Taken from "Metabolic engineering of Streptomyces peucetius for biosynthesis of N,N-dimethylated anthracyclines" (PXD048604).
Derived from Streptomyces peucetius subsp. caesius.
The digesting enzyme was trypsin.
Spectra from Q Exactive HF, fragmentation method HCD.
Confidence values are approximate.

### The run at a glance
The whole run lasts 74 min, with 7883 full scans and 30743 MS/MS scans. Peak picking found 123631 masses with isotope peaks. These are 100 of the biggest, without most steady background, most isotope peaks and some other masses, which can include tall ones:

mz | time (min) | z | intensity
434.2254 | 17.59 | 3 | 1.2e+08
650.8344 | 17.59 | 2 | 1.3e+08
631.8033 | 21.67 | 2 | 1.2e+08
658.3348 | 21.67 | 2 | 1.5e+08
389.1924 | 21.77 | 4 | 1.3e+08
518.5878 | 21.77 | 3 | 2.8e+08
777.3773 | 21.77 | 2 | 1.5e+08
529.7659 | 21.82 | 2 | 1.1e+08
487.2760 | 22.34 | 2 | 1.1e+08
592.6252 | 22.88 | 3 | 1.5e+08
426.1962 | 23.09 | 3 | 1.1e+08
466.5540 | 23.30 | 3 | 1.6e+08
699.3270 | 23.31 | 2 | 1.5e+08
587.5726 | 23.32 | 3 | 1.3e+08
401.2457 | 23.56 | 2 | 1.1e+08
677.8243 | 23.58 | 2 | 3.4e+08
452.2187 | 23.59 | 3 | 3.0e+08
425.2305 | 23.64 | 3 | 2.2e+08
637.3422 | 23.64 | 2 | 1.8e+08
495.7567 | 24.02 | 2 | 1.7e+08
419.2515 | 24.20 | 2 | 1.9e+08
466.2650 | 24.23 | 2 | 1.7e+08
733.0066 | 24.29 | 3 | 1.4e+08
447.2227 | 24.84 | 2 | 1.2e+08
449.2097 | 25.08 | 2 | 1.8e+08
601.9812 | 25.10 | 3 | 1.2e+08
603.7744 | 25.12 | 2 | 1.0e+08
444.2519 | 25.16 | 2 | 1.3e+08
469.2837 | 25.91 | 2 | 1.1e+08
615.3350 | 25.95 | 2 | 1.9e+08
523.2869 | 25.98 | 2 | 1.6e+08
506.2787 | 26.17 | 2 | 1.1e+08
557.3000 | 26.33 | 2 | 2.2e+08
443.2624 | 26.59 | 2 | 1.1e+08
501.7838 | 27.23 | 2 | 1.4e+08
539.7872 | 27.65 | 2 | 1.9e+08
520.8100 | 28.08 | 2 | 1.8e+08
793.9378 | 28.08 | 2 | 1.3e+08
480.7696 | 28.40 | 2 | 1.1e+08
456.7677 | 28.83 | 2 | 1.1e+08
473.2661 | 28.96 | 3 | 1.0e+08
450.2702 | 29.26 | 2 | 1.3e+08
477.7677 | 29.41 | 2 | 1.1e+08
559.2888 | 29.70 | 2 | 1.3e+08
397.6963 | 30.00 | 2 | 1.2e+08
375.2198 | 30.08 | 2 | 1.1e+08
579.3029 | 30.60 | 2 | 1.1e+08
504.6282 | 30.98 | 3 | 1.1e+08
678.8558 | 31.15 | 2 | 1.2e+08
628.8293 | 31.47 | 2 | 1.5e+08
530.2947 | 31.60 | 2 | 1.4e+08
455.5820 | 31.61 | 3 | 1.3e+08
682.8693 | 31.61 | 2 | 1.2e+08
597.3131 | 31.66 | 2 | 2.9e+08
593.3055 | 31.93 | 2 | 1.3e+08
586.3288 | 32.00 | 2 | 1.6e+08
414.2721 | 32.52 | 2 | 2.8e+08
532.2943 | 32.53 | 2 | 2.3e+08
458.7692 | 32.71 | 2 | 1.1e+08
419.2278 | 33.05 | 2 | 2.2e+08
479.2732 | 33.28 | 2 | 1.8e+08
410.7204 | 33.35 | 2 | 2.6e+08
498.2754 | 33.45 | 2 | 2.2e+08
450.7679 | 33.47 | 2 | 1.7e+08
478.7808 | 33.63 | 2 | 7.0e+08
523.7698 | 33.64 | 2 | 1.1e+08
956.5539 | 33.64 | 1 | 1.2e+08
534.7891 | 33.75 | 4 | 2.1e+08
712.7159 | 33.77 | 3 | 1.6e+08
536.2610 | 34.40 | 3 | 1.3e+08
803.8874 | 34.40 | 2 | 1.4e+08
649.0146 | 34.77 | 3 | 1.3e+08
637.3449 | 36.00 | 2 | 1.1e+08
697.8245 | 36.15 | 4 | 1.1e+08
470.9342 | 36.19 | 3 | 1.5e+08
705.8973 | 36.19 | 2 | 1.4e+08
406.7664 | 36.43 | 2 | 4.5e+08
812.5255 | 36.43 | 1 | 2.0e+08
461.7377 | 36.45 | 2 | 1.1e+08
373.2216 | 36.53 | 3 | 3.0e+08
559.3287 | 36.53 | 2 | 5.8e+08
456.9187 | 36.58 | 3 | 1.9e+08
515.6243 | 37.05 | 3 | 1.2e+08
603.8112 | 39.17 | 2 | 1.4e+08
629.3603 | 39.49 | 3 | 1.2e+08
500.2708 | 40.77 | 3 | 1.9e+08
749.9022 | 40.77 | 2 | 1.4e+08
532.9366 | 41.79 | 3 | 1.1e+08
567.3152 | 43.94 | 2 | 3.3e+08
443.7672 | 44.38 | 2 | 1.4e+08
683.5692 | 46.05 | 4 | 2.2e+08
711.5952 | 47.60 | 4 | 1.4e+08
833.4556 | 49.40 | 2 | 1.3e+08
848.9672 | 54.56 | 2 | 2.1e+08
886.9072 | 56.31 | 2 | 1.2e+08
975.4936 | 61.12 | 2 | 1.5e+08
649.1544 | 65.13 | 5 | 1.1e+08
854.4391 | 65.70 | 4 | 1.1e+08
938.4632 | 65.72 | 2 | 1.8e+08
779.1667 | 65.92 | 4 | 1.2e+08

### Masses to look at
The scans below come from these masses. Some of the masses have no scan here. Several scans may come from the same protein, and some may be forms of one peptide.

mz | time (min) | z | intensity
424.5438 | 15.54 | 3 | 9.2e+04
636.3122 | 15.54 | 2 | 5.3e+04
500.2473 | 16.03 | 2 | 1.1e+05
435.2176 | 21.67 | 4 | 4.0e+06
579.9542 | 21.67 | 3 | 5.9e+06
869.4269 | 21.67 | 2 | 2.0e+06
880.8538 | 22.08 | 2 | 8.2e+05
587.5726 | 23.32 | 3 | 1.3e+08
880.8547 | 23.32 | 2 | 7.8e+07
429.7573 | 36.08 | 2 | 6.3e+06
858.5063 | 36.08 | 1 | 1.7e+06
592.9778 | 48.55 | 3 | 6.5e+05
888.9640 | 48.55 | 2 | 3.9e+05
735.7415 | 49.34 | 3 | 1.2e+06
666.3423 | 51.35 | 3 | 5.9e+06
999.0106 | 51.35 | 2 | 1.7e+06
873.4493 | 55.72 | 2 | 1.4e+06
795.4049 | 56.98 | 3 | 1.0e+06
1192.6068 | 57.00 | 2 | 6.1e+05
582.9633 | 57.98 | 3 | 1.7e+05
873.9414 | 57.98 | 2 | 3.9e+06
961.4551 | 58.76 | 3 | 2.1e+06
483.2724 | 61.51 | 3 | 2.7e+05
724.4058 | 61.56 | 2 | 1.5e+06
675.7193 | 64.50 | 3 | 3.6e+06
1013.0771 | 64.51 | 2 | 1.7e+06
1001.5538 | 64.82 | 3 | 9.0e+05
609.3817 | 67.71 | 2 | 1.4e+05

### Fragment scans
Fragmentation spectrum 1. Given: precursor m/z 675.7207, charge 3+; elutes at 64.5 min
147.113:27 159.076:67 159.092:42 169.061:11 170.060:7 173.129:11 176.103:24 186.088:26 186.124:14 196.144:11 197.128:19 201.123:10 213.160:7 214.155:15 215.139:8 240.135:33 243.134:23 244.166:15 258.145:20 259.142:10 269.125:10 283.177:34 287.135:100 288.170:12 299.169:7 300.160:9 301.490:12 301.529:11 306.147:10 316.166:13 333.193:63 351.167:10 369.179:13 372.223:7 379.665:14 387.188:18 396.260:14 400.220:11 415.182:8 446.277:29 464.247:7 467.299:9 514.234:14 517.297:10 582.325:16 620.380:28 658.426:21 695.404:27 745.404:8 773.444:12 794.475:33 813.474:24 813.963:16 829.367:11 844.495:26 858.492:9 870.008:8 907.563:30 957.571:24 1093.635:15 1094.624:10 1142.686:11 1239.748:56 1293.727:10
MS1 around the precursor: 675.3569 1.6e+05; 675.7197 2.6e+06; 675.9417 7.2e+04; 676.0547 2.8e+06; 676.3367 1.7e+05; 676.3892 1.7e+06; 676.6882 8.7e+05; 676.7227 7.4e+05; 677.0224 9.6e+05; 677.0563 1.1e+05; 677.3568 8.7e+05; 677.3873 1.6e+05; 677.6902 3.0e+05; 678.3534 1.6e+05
Possible identities:
1. TGQIGSLEPGKLADLVLWK	99%
Ions assigned: 147.113 -> y1, 333.193 -> y2, 446.277 -> y3, 658.426 -> y5, 844.495 -> y7, 957.571 -> y8, 1142.686 -> y10, 1239.748 -> y11, 620.380 -> y11^2, 813.474 -> y15^2, 870.008 -> y16^2, 159.076 -> b2, 287.135 -> b3, 400.220 -> b4, 316.166 -> y2-NH3, 269.125 -> b3-H2O, 582.325 -> b12-H2O^2, 259.142 -> a3, 372.223 -> a4, 173.129 -> int(SL-CO), 186.088 -> int(GQ), 186.124 -> int(GK), 201.123 -> int(SL), 213.160 -> int(LV), 215.139 -> int(LE-CO), 240.135 -> int(IGS-H2O), 243.134 -> int(LE), 258.145 -> int(IGS), 283.177 -> int(PGK), 299.169 -> int(GQI), 387.188 -> int(GSLE), 396.260 -> int(PGKL), 467.299 -> int(PGKLA), 159.092 -> imm W
Another precursor seems to contribute: RGDNAPM(ox)AVIELVEGEIAK [z=3] - 514.234 -> b5, 517.297 -> y5, 829.367 -> b8, 858.492 -> y8

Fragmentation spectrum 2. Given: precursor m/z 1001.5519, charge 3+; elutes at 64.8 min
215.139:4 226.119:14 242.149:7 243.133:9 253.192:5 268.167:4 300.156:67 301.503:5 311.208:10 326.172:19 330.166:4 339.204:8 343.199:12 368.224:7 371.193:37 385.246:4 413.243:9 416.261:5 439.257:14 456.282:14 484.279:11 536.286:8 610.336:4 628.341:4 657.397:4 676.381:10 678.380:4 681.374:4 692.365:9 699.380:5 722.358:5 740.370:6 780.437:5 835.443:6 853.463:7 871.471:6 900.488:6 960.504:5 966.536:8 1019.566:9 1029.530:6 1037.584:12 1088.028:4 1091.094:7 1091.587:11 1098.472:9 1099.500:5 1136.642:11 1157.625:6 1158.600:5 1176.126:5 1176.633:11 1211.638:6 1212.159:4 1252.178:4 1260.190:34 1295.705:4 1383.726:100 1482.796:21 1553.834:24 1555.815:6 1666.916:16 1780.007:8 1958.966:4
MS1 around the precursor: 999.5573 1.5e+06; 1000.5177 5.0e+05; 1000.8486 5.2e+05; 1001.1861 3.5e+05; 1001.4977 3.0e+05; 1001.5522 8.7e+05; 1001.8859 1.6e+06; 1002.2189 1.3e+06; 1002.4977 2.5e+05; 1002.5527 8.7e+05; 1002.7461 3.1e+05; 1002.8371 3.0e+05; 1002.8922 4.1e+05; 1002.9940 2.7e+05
Possible identities:
1. LGELAPAGIGGTWLLAVPEKENEQIAAVR	99%
Ions assigned: 416.261 -> y4, 657.397 -> y6, 900.488 -> y8, 1029.530 -> y9, 1157.625 -> y10, 1383.726 -> y12, 692.365 -> y12^2, 1482.796 -> y13, 1553.834 -> y14, 1666.916 -> y15, 1780.007 -> y16, 1091.094 -> y20^2, 1176.126 -> y22^2, 1211.638 -> y23^2, 1260.190 -> y24^2, 1295.705 -> y25^2, 300.156 -> b3, 413.243 -> b4, 484.279 -> b5, 1019.566 -> b12-H2O, 385.246 -> a4, 456.282 -> a5, 215.139 -> int(EL-CO), 226.119 -> int(PAG), 242.149 -> int(QI), 243.133 -> int(EL), 268.167 -> int(AVP), 326.172 -> int(VPE), 339.204 -> int(PAGI), 371.193 -> int(EQI), 1091.587 -> y20^2 13C, 1176.633 -> y22^2 13C

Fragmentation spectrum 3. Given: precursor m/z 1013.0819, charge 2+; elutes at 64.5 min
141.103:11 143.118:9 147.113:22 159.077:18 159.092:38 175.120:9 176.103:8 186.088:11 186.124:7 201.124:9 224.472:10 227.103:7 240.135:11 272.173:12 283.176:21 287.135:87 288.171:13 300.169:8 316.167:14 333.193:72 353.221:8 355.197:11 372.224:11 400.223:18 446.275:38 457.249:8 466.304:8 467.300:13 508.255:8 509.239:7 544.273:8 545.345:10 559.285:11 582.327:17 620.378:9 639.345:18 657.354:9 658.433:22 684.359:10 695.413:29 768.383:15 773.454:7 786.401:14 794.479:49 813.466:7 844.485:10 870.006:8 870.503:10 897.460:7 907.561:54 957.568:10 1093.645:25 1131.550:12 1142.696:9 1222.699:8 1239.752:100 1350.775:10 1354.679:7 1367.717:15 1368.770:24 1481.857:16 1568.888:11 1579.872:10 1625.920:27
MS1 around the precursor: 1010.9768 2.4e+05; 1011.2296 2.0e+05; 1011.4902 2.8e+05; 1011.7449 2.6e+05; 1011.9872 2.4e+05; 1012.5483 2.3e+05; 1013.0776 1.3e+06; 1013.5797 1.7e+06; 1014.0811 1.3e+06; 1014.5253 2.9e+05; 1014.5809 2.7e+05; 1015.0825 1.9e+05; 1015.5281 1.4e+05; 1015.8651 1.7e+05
The same neutral mass as scan 1, at another charge and at about the same time. Recurring here: scan 1's y5, y7, y8, y10, y11, y11^2, y15^2 and y16^2.
Possible identities:
1. TGQIGSLEPGKLADLVLWK	90%
Ions assigned: 147.113 -> y1, 333.193 -> y2, 446.275 -> y3, 545.345 -> y4, 658.433 -> y5, 773.454 -> y6, 844.485 -> y7, 957.568 -> y8, 1142.696 -> y10, 1239.752 -> y11, 620.378 -> y11^2, 1368.770 -> y12, 1481.857 -> y13, 1568.888 -> y14, 1625.920 -> y15, 813.466 -> y15^2, 870.006 -> y16^2, 159.077 -> b2, 287.135 -> b3, 400.223 -> b4, 457.249 -> b5, 544.273 -> b6, 657.354 -> b7, 786.401 -> b8, 1367.717 -> b14, 684.359 -> b14^2, 1579.872 -> b16, 316.167 -> y2-NH3, 1222.699 -> y11-NH3, 1350.775 -> y12-H2O, 639.345 -> b7-H2O, 768.383 -> b8-H2O, 582.327 -> b12-H2O^2, 372.224 -> a4, 186.088 -> int(GQ), 186.124 -> int(GK), 201.124 -> int(SL), 227.103 -> int(EP), 272.173 -> int(LW-CO), 283.176 -> int(PGK), 300.169 -> int(LW), 467.300 -> int(PGKLA), 159.092 -> imm W, 870.503 -> y16^2 13C

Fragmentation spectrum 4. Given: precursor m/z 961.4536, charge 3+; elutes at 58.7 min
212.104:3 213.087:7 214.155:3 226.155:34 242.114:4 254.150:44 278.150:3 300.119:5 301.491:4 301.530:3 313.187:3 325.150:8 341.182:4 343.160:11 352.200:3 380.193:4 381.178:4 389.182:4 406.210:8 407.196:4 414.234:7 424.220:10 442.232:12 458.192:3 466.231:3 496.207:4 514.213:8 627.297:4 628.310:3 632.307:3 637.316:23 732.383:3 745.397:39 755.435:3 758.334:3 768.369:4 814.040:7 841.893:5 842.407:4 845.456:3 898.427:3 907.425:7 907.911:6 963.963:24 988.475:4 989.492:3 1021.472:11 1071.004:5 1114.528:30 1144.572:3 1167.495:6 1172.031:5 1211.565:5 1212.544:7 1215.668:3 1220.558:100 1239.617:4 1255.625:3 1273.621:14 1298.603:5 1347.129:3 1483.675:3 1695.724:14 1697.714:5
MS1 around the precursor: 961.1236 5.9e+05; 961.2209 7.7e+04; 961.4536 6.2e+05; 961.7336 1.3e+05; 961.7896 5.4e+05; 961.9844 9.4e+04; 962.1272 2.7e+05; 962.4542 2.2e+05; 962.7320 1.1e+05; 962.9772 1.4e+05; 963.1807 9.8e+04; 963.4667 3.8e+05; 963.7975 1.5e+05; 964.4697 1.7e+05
Possible identities:
1. TSPGVPDSVDIMFFDERGADLSQGGQR picked at isotope +1	99%
Ions assigned: 632.307 -> y6, 745.397 -> y7, 466.231 -> y9^2, 988.475 -> y10, 1144.572 -> y11, 1273.621 -> y12, 637.316 -> y12^2, 768.369 -> y14^2, 841.893 -> y15^2, 907.425 -> y16^2, 963.963 -> y17^2, 1021.472 -> y18^2, 1071.004 -> y19^2, 1114.528 -> y20^2, 1172.031 -> y21^2, 1220.558 -> y22^2, 1298.603 -> y24^2, 1347.129 -> y25^2, 898.427 -> y25^3, 343.160 -> b4, 442.232 -> b5, 842.407 -> y8-H2O, 1255.625 -> y12-H2O, 628.310 -> y12-H2O^2, 1211.565 -> y22-H2O^2, 325.150 -> b4-H2O, 424.220 -> b5-H2O, 414.234 -> a5, 213.087 -> int(PD), 242.114 -> int(SPG), 254.150 -> int(PGV), 300.119 -> int(PDS), 341.182 -> int(SPGV), 514.213 -> int(PDSVD), 627.297 -> int(PDSVDI)

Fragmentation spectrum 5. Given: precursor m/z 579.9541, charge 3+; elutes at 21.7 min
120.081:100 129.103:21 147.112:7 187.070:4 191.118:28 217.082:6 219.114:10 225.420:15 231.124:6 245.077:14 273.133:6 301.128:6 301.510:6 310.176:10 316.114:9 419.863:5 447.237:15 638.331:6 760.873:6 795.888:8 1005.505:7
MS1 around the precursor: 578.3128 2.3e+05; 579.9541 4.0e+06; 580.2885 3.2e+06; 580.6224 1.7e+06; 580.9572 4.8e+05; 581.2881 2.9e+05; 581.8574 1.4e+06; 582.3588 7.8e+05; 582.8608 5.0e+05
Possible identities:
1. FADEAAKDDSIKHYK	99%
Ions assigned: 147.112 -> y1, 310.176 -> y2, 447.237 -> y3, 1005.505 -> y8, 638.331 -> y11^2, 795.888 -> y14^2, 219.114 -> b2, 129.103 -> y1-H2O, 191.118 -> a2, 187.070 -> int(AD), 217.082 -> int(DE-CO), 245.077 -> int(DE), 273.133 -> int(HY-CO), 301.128 -> int(HY), 316.114 -> int(ADE), 120.081 -> imm F

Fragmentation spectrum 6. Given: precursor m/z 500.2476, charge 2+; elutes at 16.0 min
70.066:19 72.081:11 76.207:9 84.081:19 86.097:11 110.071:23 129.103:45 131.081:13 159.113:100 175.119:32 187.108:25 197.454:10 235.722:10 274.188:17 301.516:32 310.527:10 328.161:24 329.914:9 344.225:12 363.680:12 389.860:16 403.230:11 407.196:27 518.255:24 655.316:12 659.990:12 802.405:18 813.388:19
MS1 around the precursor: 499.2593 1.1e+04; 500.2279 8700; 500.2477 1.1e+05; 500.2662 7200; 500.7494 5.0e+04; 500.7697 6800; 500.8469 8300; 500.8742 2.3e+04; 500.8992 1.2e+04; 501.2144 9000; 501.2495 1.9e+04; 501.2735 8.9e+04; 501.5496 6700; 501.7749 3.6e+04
Possible identities:
1. SVSAHDEVR	99%
Ions assigned: 175.119 -> y1, 274.188 -> y2, 403.230 -> y3, 518.255 -> y4, 655.316 -> y5, 328.161 -> y5^2, 363.680 -> y6^2, 813.388 -> y7, 407.196 -> y7^2, 187.108 -> b2, 159.113 -> a2, 72.081 -> imm V, 110.071 -> imm H

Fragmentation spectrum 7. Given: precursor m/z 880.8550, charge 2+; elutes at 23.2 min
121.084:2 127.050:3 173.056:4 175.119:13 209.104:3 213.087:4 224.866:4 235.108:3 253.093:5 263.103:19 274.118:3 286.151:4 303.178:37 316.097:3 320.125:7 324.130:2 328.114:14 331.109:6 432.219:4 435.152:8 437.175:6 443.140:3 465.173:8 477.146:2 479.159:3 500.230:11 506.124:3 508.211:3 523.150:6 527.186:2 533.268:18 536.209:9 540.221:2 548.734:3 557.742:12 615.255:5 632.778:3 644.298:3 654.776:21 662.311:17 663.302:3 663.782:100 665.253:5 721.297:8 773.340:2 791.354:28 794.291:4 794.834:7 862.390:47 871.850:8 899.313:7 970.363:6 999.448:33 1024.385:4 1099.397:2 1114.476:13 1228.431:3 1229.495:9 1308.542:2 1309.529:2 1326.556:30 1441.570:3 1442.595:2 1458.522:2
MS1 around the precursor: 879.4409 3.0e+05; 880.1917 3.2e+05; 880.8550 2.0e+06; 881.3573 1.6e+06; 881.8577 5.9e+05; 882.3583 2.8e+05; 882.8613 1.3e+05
Possible identities:
1. GDFDPDDHAEETEQR	99%
Ions assigned: 175.119 -> y1, 303.178 -> y2, 432.219 -> y3, 533.268 -> y4, 662.311 -> y5, 791.354 -> y6, 862.390 -> y7, 999.448 -> y8, 500.230 -> y8^2, 1114.476 -> y9, 557.742 -> y9^2, 1229.495 -> y10, 615.255 -> y10^2, 1326.556 -> y11, 663.782 -> y11^2, 721.297 -> y12^2, 794.834 -> y13^2, 173.056 -> b2, 320.125 -> b3, 435.152 -> b4, 899.313 -> b8, 970.363 -> b9, 1099.397 -> b10, 1228.431 -> b11, 665.253 -> b12^2, 1458.522 -> b13, 286.151 -> y2-NH3, 644.298 -> y5-H2O, 773.340 -> y6-H2O, 548.734 -> y9-H2O^2, 1308.542 -> y11-H2O, 1309.529 -> y11-NH3, 654.776 -> y11-H2O^2, 871.850 -> prec-H2O^2, 209.104 -> int(HA), 213.087 -> int(DP), 235.108 -> int(DF-CO), 253.093 -> int(DH), 263.103 -> int(DF), 324.130 -> int(DHA), 328.114 -> int(DPD), 443.140 -> int(DPDD), 465.173 -> int(PDDH), 536.209 -> int(PDDHA)

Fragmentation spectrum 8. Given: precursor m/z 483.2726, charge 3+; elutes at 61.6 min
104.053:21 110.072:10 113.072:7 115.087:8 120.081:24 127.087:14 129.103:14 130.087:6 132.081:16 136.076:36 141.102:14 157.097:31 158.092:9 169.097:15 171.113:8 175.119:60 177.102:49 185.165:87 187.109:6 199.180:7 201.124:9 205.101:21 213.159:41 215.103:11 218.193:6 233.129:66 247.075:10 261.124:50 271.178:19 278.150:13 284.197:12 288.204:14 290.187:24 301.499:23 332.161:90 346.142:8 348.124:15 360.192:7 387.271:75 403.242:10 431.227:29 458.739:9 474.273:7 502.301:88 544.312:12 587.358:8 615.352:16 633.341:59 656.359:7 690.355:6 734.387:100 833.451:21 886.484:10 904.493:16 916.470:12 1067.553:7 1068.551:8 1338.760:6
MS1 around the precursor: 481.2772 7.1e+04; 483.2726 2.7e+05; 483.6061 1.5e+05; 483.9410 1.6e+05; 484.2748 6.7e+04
Possible identities:
1. VLAPYAVTMDVLR	99%
Ions assigned: 175.119 -> y1, 288.204 -> y2, 387.271 -> y3, 502.301 -> y4, 633.341 -> y5, 734.387 -> y6, 833.451 -> y7, 904.493 -> y8, 1067.553 -> y9, 213.159 -> b2, 284.197 -> b3, 544.312 -> b5, 615.352 -> b6, 158.092 -> y1-NH3, 271.178 -> y2-NH3, 886.484 -> y8-H2O, 185.165 -> a2, 587.358 -> a6, 141.102 -> int(AP-CO), 169.097 -> int(AP), 171.113 -> int(AV), 187.109 -> int(DV-CO), 201.124 -> int(VT), 215.103 -> int(DV), 233.129 -> int(PY-CO), 247.075 -> int(MD), 261.124 -> int(PY), 332.161 -> int(APY), 346.142 -> int(MDV), 348.124 -> int(TMD), 431.227 -> int(PYAV), 104.053 -> imm M, 136.076 -> imm Y, 1068.551 -> y9 13C

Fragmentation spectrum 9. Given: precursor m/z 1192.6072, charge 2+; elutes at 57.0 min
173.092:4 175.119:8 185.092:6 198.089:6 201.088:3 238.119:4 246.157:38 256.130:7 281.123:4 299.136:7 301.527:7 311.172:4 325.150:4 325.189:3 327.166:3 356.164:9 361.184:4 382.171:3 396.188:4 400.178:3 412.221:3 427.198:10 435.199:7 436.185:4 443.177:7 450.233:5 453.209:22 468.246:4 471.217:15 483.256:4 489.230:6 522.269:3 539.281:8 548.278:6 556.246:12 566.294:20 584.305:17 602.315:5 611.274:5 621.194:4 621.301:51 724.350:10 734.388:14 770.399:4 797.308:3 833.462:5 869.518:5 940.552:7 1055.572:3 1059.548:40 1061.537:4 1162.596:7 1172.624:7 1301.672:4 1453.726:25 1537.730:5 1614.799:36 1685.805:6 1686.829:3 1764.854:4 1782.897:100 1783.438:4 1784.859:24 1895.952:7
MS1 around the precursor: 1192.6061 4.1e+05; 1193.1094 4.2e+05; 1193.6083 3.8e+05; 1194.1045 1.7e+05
Possible identities:
1. GSATTALPAPSEELPEVIPYDAR	99%
Ions assigned: 175.119 -> y1, 246.157 -> y2, 361.184 -> y3, 621.301 -> y5, 734.388 -> y6, 833.462 -> y7, 1059.548 -> y9, 1172.624 -> y10, 1301.672 -> y11, 1614.799 -> y14, 1782.897 -> y16, 1895.952 -> y17, 489.230 -> b6, 602.315 -> b7, 770.399 -> b9, 198.089 -> b3-H2O, 299.136 -> b4-H2O, 400.178 -> b5-H2O, 471.217 -> b6-H2O, 584.305 -> b7-H2O, 173.092 -> int(AT), 185.092 -> int(PS), 238.119 -> int(APS-H2O), 256.130 -> int(APS), 443.177 -> int(PSEE)

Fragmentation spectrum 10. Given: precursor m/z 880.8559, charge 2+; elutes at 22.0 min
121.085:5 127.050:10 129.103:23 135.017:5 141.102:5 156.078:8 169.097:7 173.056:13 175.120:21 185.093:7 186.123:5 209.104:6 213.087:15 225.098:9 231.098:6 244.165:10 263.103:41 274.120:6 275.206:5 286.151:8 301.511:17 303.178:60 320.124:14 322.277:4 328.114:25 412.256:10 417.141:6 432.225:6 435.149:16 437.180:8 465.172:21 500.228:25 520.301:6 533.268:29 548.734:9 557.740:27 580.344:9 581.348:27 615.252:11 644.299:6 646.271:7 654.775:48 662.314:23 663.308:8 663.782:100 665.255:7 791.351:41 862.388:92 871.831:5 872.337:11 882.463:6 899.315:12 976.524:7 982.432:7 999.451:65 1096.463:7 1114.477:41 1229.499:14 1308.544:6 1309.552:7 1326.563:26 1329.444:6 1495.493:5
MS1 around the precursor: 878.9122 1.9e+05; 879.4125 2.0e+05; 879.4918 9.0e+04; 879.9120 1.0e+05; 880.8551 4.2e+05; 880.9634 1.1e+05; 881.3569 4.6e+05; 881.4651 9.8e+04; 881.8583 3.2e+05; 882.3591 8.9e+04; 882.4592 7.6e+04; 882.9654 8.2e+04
The same precursor as scan 7. Recurring here: that scan's y8, y8^2, y9, y9^2, y10, y10^2, y11 and y11^2.
Possible identities:
1. GDFDPDDHAEETEQR	99%
Ions assigned: 175.120 -> y1, 303.178 -> y2, 432.225 -> y3, 533.268 -> y4, 662.314 -> y5, 791.351 -> y6, 862.388 -> y7, 999.451 -> y8, 500.228 -> y8^2, 1114.477 -> y9, 557.740 -> y9^2, 1229.499 -> y10, 615.252 -> y10^2, 1326.563 -> y11, 663.782 -> y11^2, 173.056 -> b2, 320.124 -> b3, 435.149 -> b4, 899.315 -> b8, 665.255 -> b12^2, 286.151 -> y2-NH3, 644.299 -> y5-H2O, 982.432 -> y8-NH3, 1096.463 -> y9-H2O, 548.734 -> y9-H2O^2, 1308.544 -> y11-H2O, 1309.552 -> y11-NH3, 654.775 -> y11-H2O^2, 417.141 -> b4-H2O, 872.337 -> prec-NH3^2, 185.093 -> int(DP-CO), 209.104 -> int(HA), 213.087 -> int(DP), 231.098 -> int(ET), 263.103 -> int(DF), 328.114 -> int(DPD), 465.172 -> int(PDDH)

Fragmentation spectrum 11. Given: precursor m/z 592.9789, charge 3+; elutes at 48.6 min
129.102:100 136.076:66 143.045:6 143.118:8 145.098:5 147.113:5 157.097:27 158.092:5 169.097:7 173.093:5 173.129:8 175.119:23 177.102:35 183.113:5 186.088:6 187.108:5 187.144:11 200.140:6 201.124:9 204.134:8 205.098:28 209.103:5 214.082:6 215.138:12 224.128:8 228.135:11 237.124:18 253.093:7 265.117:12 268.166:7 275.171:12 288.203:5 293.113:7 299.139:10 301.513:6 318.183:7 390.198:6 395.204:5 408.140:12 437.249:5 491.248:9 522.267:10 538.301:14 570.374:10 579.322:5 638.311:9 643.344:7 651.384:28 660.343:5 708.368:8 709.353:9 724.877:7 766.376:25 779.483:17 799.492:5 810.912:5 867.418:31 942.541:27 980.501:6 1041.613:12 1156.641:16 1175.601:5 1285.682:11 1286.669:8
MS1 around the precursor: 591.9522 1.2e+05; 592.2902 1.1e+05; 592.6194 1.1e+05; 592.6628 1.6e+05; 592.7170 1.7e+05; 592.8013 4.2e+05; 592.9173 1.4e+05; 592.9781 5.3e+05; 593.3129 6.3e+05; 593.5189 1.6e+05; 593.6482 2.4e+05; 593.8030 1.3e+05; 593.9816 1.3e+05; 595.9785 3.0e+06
Possible identities:
1. GVATYEDVYKLTYVR	99%
Ions assigned: 175.119 -> y1, 437.249 -> y3, 538.301 -> y4, 651.384 -> y5, 779.483 -> y6, 942.541 -> y7, 1041.613 -> y8, 1156.641 -> y9, 1285.682 -> y10, 643.344 -> y10^2, 724.877 -> y11^2, 810.912 -> y13^2, 157.097 -> b2, 228.135 -> b3, 158.092 -> y1-NH3, 129.102 -> a2, 200.140 -> a3, 145.098 -> int(AT-CO), 173.093 -> int(AT), 187.144 -> int(LT-CO), 215.138 -> int(LT), 237.124 -> int(TY-CO), 265.117 -> int(TY), 293.113 -> int(YE), 408.140 -> int(YED), 136.076 -> imm Y

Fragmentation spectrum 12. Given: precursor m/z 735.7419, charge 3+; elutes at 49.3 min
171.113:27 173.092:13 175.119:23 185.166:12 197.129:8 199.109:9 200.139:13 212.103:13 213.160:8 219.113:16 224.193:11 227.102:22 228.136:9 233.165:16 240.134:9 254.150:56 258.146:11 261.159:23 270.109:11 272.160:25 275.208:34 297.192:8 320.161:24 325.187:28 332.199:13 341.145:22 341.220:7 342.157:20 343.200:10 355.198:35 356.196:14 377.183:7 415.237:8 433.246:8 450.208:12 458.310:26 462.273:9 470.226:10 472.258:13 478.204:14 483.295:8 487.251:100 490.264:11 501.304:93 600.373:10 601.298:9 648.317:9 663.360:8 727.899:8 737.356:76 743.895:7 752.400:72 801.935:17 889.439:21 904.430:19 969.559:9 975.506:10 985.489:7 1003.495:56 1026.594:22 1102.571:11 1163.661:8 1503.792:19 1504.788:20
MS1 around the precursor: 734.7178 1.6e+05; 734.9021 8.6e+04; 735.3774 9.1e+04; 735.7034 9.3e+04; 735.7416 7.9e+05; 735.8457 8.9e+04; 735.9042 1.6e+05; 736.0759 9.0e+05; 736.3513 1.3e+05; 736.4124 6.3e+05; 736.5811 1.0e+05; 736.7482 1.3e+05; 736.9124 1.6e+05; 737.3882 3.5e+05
Possible identities:
1. GITAFLVPGDAHGLNAAVPEKK	99%
Ions assigned: 275.208 -> y2, 501.304 -> y4, 600.373 -> y5, 1026.594 -> y10, 1163.661 -> y11, 1503.792 -> y15, 752.400 -> y15^2, 801.935 -> y16^2, 171.113 -> b2, 272.160 -> b3, 343.200 -> b4, 490.264 -> b5, 483.295 -> y4-H2O, 254.150 -> b3-H2O, 325.187 -> b4-H2O, 472.258 -> b5-H2O, 462.273 -> a5, 270.109 -> int(PGD), 320.161 -> int(TAF), 332.199 -> int(AFL), 341.145 -> int(PGDA), 355.198 -> int(PEK), 356.196 -> int(GLNA), 433.246 -> int(ITAF), 478.204 -> int(PGDAH), 1504.788 -> y15 13C

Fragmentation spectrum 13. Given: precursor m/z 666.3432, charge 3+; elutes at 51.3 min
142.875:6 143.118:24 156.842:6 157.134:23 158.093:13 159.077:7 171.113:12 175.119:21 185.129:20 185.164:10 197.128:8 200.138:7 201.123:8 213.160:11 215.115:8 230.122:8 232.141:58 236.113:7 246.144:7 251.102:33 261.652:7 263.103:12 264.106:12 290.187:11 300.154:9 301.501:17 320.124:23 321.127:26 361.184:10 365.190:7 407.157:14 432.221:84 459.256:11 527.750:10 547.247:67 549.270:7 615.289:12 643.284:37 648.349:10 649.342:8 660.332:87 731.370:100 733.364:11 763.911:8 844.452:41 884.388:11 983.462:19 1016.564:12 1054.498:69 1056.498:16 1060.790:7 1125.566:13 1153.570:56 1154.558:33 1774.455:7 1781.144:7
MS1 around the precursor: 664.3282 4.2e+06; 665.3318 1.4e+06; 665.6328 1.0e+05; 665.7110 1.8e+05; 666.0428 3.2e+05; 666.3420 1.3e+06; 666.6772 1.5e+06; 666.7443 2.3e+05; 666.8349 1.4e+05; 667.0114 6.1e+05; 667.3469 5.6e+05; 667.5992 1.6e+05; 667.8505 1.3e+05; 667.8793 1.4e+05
Possible identities:
1. DYQVHPGSVAVLALDAEGR	99%
Ions assigned: 175.119 -> y1, 232.141 -> y2, 361.184 -> y3, 432.221 -> y4, 547.247 -> y5, 660.332 -> y6, 731.370 -> y7, 844.452 -> y8, 407.157 -> b3, 643.284 -> b5, 884.388 -> b8, 983.462 -> b9, 1054.498 -> b10, 527.750 -> b10^2, 1153.570 -> b11, 158.093 -> y1-NH3, 215.115 -> y2-NH3, 251.102 -> a2, 615.289 -> a5, 1125.566 -> a11, 143.118 -> int(VA-CO), 157.134 -> int(LA-CO), 171.113 -> int(VA), 185.129 -> int(LA), 185.164 -> int(VL-CO), 213.160 -> int(VL), 300.154 -> int(ALD)

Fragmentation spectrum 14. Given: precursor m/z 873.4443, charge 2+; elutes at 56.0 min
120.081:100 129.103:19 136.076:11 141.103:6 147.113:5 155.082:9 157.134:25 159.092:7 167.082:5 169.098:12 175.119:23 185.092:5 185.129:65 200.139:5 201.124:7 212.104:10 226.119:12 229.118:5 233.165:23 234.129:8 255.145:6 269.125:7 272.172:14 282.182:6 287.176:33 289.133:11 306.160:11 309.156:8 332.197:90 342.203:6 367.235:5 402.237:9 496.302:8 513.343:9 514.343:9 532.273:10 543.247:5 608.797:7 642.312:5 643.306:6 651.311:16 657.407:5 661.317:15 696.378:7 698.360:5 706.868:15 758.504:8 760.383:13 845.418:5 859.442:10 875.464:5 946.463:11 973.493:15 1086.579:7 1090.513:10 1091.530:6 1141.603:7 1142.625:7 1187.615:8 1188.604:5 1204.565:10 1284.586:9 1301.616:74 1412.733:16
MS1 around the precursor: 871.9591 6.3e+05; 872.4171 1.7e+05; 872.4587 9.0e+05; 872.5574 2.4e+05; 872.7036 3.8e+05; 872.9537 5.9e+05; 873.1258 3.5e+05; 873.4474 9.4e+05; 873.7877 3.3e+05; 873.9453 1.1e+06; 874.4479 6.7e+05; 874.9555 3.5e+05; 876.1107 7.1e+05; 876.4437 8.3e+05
Possible identities:
1. ALFIPNGSWVENEAAK	90%
Ions assigned: 147.113 -> y1, 532.273 -> y5, 661.317 -> y6, 760.383 -> y7, 946.463 -> y8, 1090.513 -> y10, 1204.565 -> y11, 1301.616 -> y12, 651.311 -> y12^2, 185.129 -> b2, 332.197 -> b3, 129.103 -> y1-H2O, 200.139 -> y2-H2O, 201.124 -> y2-NH3, 643.306 -> y6-H2O, 1284.586 -> y12-NH3, 642.312 -> y12-H2O^2, 696.378 -> b7-NH3, 157.134 -> a2, 212.104 -> int(PN), 229.118 -> int(VE), 269.125 -> int(PNG), 120.081 -> imm F, 159.092 -> imm W

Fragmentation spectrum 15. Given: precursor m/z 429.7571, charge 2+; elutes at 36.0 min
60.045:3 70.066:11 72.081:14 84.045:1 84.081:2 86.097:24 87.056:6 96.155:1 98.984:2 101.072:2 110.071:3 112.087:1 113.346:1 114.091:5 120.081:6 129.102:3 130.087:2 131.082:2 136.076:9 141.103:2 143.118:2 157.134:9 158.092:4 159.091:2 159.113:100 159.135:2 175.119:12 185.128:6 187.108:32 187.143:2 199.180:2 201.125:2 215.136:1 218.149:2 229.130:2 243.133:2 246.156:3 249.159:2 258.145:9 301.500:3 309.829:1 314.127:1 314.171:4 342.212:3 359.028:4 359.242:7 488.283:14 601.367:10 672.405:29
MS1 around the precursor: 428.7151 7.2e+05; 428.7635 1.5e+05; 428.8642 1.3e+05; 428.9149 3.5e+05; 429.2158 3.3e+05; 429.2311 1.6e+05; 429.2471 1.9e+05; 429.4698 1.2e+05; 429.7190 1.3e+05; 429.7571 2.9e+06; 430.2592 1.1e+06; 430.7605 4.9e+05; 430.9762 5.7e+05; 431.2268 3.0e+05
Possible identities:
1. SVALELAR	99%
Ions assigned: 175.119 -> y1, 246.156 -> y2, 359.242 -> y3, 488.283 -> y4, 601.367 -> y5, 672.405 -> y6, 187.108 -> b2, 258.145 -> b3, 158.092 -> y1-NH3, 229.130 -> y2-NH3, 342.212 -> y3-NH3, 60.045 -> a1, 159.113 -> a2, 157.134 -> int(AL-CO), 185.128 -> int(AL), 243.133 -> int(LE), 314.171 -> int(ALE), 72.081 -> imm V, 84.045 -> imm E-H2O, 86.097 -> imm L/I, 112.087 -> imm R-NH3

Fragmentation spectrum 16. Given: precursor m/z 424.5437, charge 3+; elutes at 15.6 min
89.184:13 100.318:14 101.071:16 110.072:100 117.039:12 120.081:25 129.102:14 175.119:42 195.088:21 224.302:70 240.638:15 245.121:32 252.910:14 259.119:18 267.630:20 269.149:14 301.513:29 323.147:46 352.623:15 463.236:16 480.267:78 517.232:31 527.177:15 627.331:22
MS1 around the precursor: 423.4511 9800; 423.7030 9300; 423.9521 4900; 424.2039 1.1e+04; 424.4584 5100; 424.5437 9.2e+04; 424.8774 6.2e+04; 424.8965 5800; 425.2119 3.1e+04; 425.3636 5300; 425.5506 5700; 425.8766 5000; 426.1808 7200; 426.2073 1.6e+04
Possible identities:
1. HGQGHQFPAHR	99%
Ions assigned: 175.119 -> y1, 480.267 -> y4, 240.638 -> y4^2, 627.331 -> y5, 195.088 -> b2, 323.147 -> b3, 517.232 -> b5, 259.119 -> b5^2, 463.236 -> y4-NH3, 101.071 -> imm Q, 110.072 -> imm H, 120.081 -> imm F

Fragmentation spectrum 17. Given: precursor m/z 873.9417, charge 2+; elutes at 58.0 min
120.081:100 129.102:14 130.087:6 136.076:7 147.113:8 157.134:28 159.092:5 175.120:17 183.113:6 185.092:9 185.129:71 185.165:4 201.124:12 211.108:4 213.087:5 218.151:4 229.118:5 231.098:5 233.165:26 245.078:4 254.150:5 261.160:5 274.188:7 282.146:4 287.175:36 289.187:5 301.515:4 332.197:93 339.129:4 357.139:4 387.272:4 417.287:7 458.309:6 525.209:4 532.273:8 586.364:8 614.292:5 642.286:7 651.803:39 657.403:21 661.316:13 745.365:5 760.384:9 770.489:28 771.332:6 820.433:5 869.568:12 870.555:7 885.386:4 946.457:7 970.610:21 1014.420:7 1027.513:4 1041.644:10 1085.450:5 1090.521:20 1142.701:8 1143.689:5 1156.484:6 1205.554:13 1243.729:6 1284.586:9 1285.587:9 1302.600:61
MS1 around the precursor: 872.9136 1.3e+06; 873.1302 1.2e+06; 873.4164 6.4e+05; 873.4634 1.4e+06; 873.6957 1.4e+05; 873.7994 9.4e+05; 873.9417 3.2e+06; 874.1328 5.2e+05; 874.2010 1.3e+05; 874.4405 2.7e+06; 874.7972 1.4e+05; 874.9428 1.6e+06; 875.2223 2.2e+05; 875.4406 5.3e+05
Compared with scan 14, the neutral mass is about 0.99 Da heavier. Recurring here: that scan's b2, b3, y1, y5, y6, y7, y8 and y10. Shifted by that mass, divided by the ion's charge: scan 14's y11 to 1205.554, y12 to 1302.600, y12^2 to 651.803.
Possible identities:
1. ALFIPN(deam)GSWVENEAAK	99%
Ions assigned: 147.113 -> y1, 218.151 -> y2, 289.187 -> y3, 532.273 -> y5, 661.316 -> y6, 760.384 -> y7, 946.457 -> y8, 1090.521 -> y10, 1205.554 -> y11, 1302.600 -> y12, 651.803 -> y12^2, 185.129 -> b2, 332.197 -> b3, 129.102 -> y1-H2O, 130.087 -> y1-NH3, 201.124 -> y2-NH3, 1284.586 -> y12-H2O, 157.134 -> a2, 185.092 -> int(PN(deam)-CO), 211.108 -> int(VE-H2O), 213.087 -> int(PN(deam)), 229.118 -> int(VE), 233.165 -> int(LF-CO), 261.160 -> int(LF), 357.139 -> int(PN(deam)GS), 642.286 -> int(PN(deam)GSWV), 120.081 -> imm F, 159.092 -> imm W, 1285.587 -> y12-H2O 13C

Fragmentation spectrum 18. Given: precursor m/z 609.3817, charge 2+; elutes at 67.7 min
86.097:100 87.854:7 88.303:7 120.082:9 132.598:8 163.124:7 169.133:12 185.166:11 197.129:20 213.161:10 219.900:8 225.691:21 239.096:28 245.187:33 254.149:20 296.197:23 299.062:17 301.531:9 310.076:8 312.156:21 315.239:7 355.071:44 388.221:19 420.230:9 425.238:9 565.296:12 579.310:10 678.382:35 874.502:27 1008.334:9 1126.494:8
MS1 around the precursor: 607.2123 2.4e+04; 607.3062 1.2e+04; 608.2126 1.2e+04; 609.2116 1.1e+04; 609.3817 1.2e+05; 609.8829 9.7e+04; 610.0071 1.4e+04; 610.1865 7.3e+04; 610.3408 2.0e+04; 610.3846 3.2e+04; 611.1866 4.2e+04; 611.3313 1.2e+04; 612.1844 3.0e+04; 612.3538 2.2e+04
Possible identities: no confident match

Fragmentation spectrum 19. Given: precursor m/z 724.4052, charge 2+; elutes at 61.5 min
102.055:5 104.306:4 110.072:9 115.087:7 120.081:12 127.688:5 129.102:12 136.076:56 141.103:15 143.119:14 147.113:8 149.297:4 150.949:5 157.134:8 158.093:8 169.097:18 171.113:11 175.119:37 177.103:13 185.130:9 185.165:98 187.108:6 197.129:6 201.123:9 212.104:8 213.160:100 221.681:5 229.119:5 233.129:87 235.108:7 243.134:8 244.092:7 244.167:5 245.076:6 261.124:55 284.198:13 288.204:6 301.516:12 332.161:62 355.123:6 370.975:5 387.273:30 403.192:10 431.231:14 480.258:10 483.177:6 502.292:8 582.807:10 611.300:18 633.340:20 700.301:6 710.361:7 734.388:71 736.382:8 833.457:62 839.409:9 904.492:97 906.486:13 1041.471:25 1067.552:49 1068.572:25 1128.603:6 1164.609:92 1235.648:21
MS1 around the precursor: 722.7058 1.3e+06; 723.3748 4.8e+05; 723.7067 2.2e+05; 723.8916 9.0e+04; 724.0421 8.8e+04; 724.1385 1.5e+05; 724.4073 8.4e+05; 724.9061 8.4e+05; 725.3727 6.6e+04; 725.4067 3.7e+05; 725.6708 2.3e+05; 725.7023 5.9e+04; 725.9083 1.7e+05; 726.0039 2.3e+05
The same neutral mass as scan 8, at another charge and at about the same time. The peaks in common include that scan's y1, y2, y3, y5, y6, y7, y8 and y9.
Possible identities:
1. VLAPYAVTMDVLR	99%
Ions assigned: 175.119 -> y1, 288.204 -> y2, 387.273 -> y3, 633.340 -> y5, 734.388 -> y6, 833.457 -> y7, 904.492 -> y8, 1067.552 -> y9, 1164.609 -> y10, 582.807 -> y10^2, 1235.648 -> y11, 213.160 -> b2, 284.198 -> b3, 158.093 -> y1-NH3, 185.165 -> a2, 141.103 -> int(AP-CO), 143.119 -> int(AV-CO), 157.134 -> int(LA-CO), 169.097 -> int(AP), 171.113 -> int(AV), 185.130 -> int(LA), 201.123 -> int(VT), 233.129 -> int(PY-CO), 235.108 -> int(YA), 261.124 -> int(PY), 332.161 -> int(APY), 431.231 -> int(PYAV), 136.076 -> imm Y

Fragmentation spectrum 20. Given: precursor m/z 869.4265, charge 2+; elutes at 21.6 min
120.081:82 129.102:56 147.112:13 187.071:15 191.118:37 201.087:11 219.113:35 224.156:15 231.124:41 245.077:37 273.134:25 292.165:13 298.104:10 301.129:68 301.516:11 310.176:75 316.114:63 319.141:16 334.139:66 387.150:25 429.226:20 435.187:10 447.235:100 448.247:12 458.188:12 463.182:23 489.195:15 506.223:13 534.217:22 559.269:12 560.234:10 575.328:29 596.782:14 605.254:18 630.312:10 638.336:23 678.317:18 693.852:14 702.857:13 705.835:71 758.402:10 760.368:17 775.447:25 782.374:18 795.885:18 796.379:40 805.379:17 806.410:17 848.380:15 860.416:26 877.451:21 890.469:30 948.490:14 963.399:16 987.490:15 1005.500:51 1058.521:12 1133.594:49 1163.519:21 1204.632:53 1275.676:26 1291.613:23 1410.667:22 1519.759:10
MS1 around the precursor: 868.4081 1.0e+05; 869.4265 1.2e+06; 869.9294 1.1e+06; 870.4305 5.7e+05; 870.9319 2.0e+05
The same neutral mass as scan 5, in a different charge state and at about the same time. Shared peaks include scan 5's b2, y1, y2, y3, y8, y11^2 and y14^2.
Possible identities:
1. FADEAAKDDSIKHYK	99%
Ions assigned: 147.112 -> y1, 310.176 -> y2, 447.235 -> y3, 575.328 -> y4, 775.447 -> y6, 890.469 -> y7, 1005.500 -> y8, 1133.594 -> y9, 1204.632 -> y10, 1275.676 -> y11, 638.336 -> y11^2, 702.857 -> y12^2, 760.368 -> y13^2, 795.885 -> y14^2, 219.113 -> b2, 334.139 -> b3, 463.182 -> b4, 534.217 -> b5, 605.254 -> b6, 848.380 -> b8, 963.399 -> b9, 1163.519 -> b11, 1291.613 -> b12, 796.379 -> b14^2, 129.102 -> y1-H2O, 292.165 -> y2-H2O, 429.226 -> y3-H2O, 987.490 -> y8-H2O, 693.852 -> y12-H2O^2, 1410.667 -> b13-H2O, 705.835 -> b13-H2O^2, 191.118 -> a2, 435.187 -> a4, 506.223 -> a5, 860.416 -> prec-H2O^2, 187.071 -> int(AD), 201.087 -> int(EA), 245.077 -> int(DE), 273.134 -> int(HY-CO), 298.104 -> int(ADE-H2O), 301.129 -> int(HY), 316.114 -> int(ADE), 387.150 -> int(ADEA), 120.081 -> imm F

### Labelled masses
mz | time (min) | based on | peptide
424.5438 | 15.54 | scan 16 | HGQGHQFPAHR
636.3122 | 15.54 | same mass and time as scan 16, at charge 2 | HGQGHQFPAHR
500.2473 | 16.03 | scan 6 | SVSAHDEVR
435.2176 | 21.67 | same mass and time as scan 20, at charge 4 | FADEAAKDDSIKHYK
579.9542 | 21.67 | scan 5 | FADEAAKDDSIKHYK
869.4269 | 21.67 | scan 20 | FADEAAKDDSIKHYK
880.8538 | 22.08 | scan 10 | GDFDPDDHAEETEQR
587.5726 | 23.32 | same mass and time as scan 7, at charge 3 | GDFDPDDHAEETEQR
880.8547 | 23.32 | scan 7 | GDFDPDDHAEETEQR
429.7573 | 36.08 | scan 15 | SVALELAR
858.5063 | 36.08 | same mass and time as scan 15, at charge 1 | SVALELAR
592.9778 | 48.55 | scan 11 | GVATYEDVYKLTYVR
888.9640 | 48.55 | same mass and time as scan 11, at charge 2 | GVATYEDVYKLTYVR
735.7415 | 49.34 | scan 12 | GITAFLVPGDAHGLNAAVPEKK
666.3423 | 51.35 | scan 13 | DYQVHPGSVAVLALDAEGR
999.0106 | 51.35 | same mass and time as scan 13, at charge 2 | DYQVHPGSVAVLALDAEGR
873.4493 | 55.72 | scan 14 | ALFIPNGSWVENEAAK
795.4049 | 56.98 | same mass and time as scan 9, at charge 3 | GSATTALPAPSEELPEVIPYDAR
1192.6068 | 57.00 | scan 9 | GSATTALPAPSEELPEVIPYDAR
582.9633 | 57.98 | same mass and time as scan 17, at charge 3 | ALFIPN(deam)GSWVENEAAK
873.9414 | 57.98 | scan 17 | ALFIPN(deam)GSWVENEAAK
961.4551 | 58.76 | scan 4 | TSPGVPDSVDIMFFDERGADLSQGGQR picked at isotope +1
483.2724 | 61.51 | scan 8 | VLAPYAVTMDVLR
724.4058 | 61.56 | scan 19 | VLAPYAVTMDVLR
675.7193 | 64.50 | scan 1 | TGQIGSLEPGKLADLVLWK
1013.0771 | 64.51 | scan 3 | TGQIGSLEPGKLADLVLWK
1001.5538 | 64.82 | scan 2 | LGELAPAGIGGTWLLAVPEKENEQIAAVR
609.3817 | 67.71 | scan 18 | unlabelled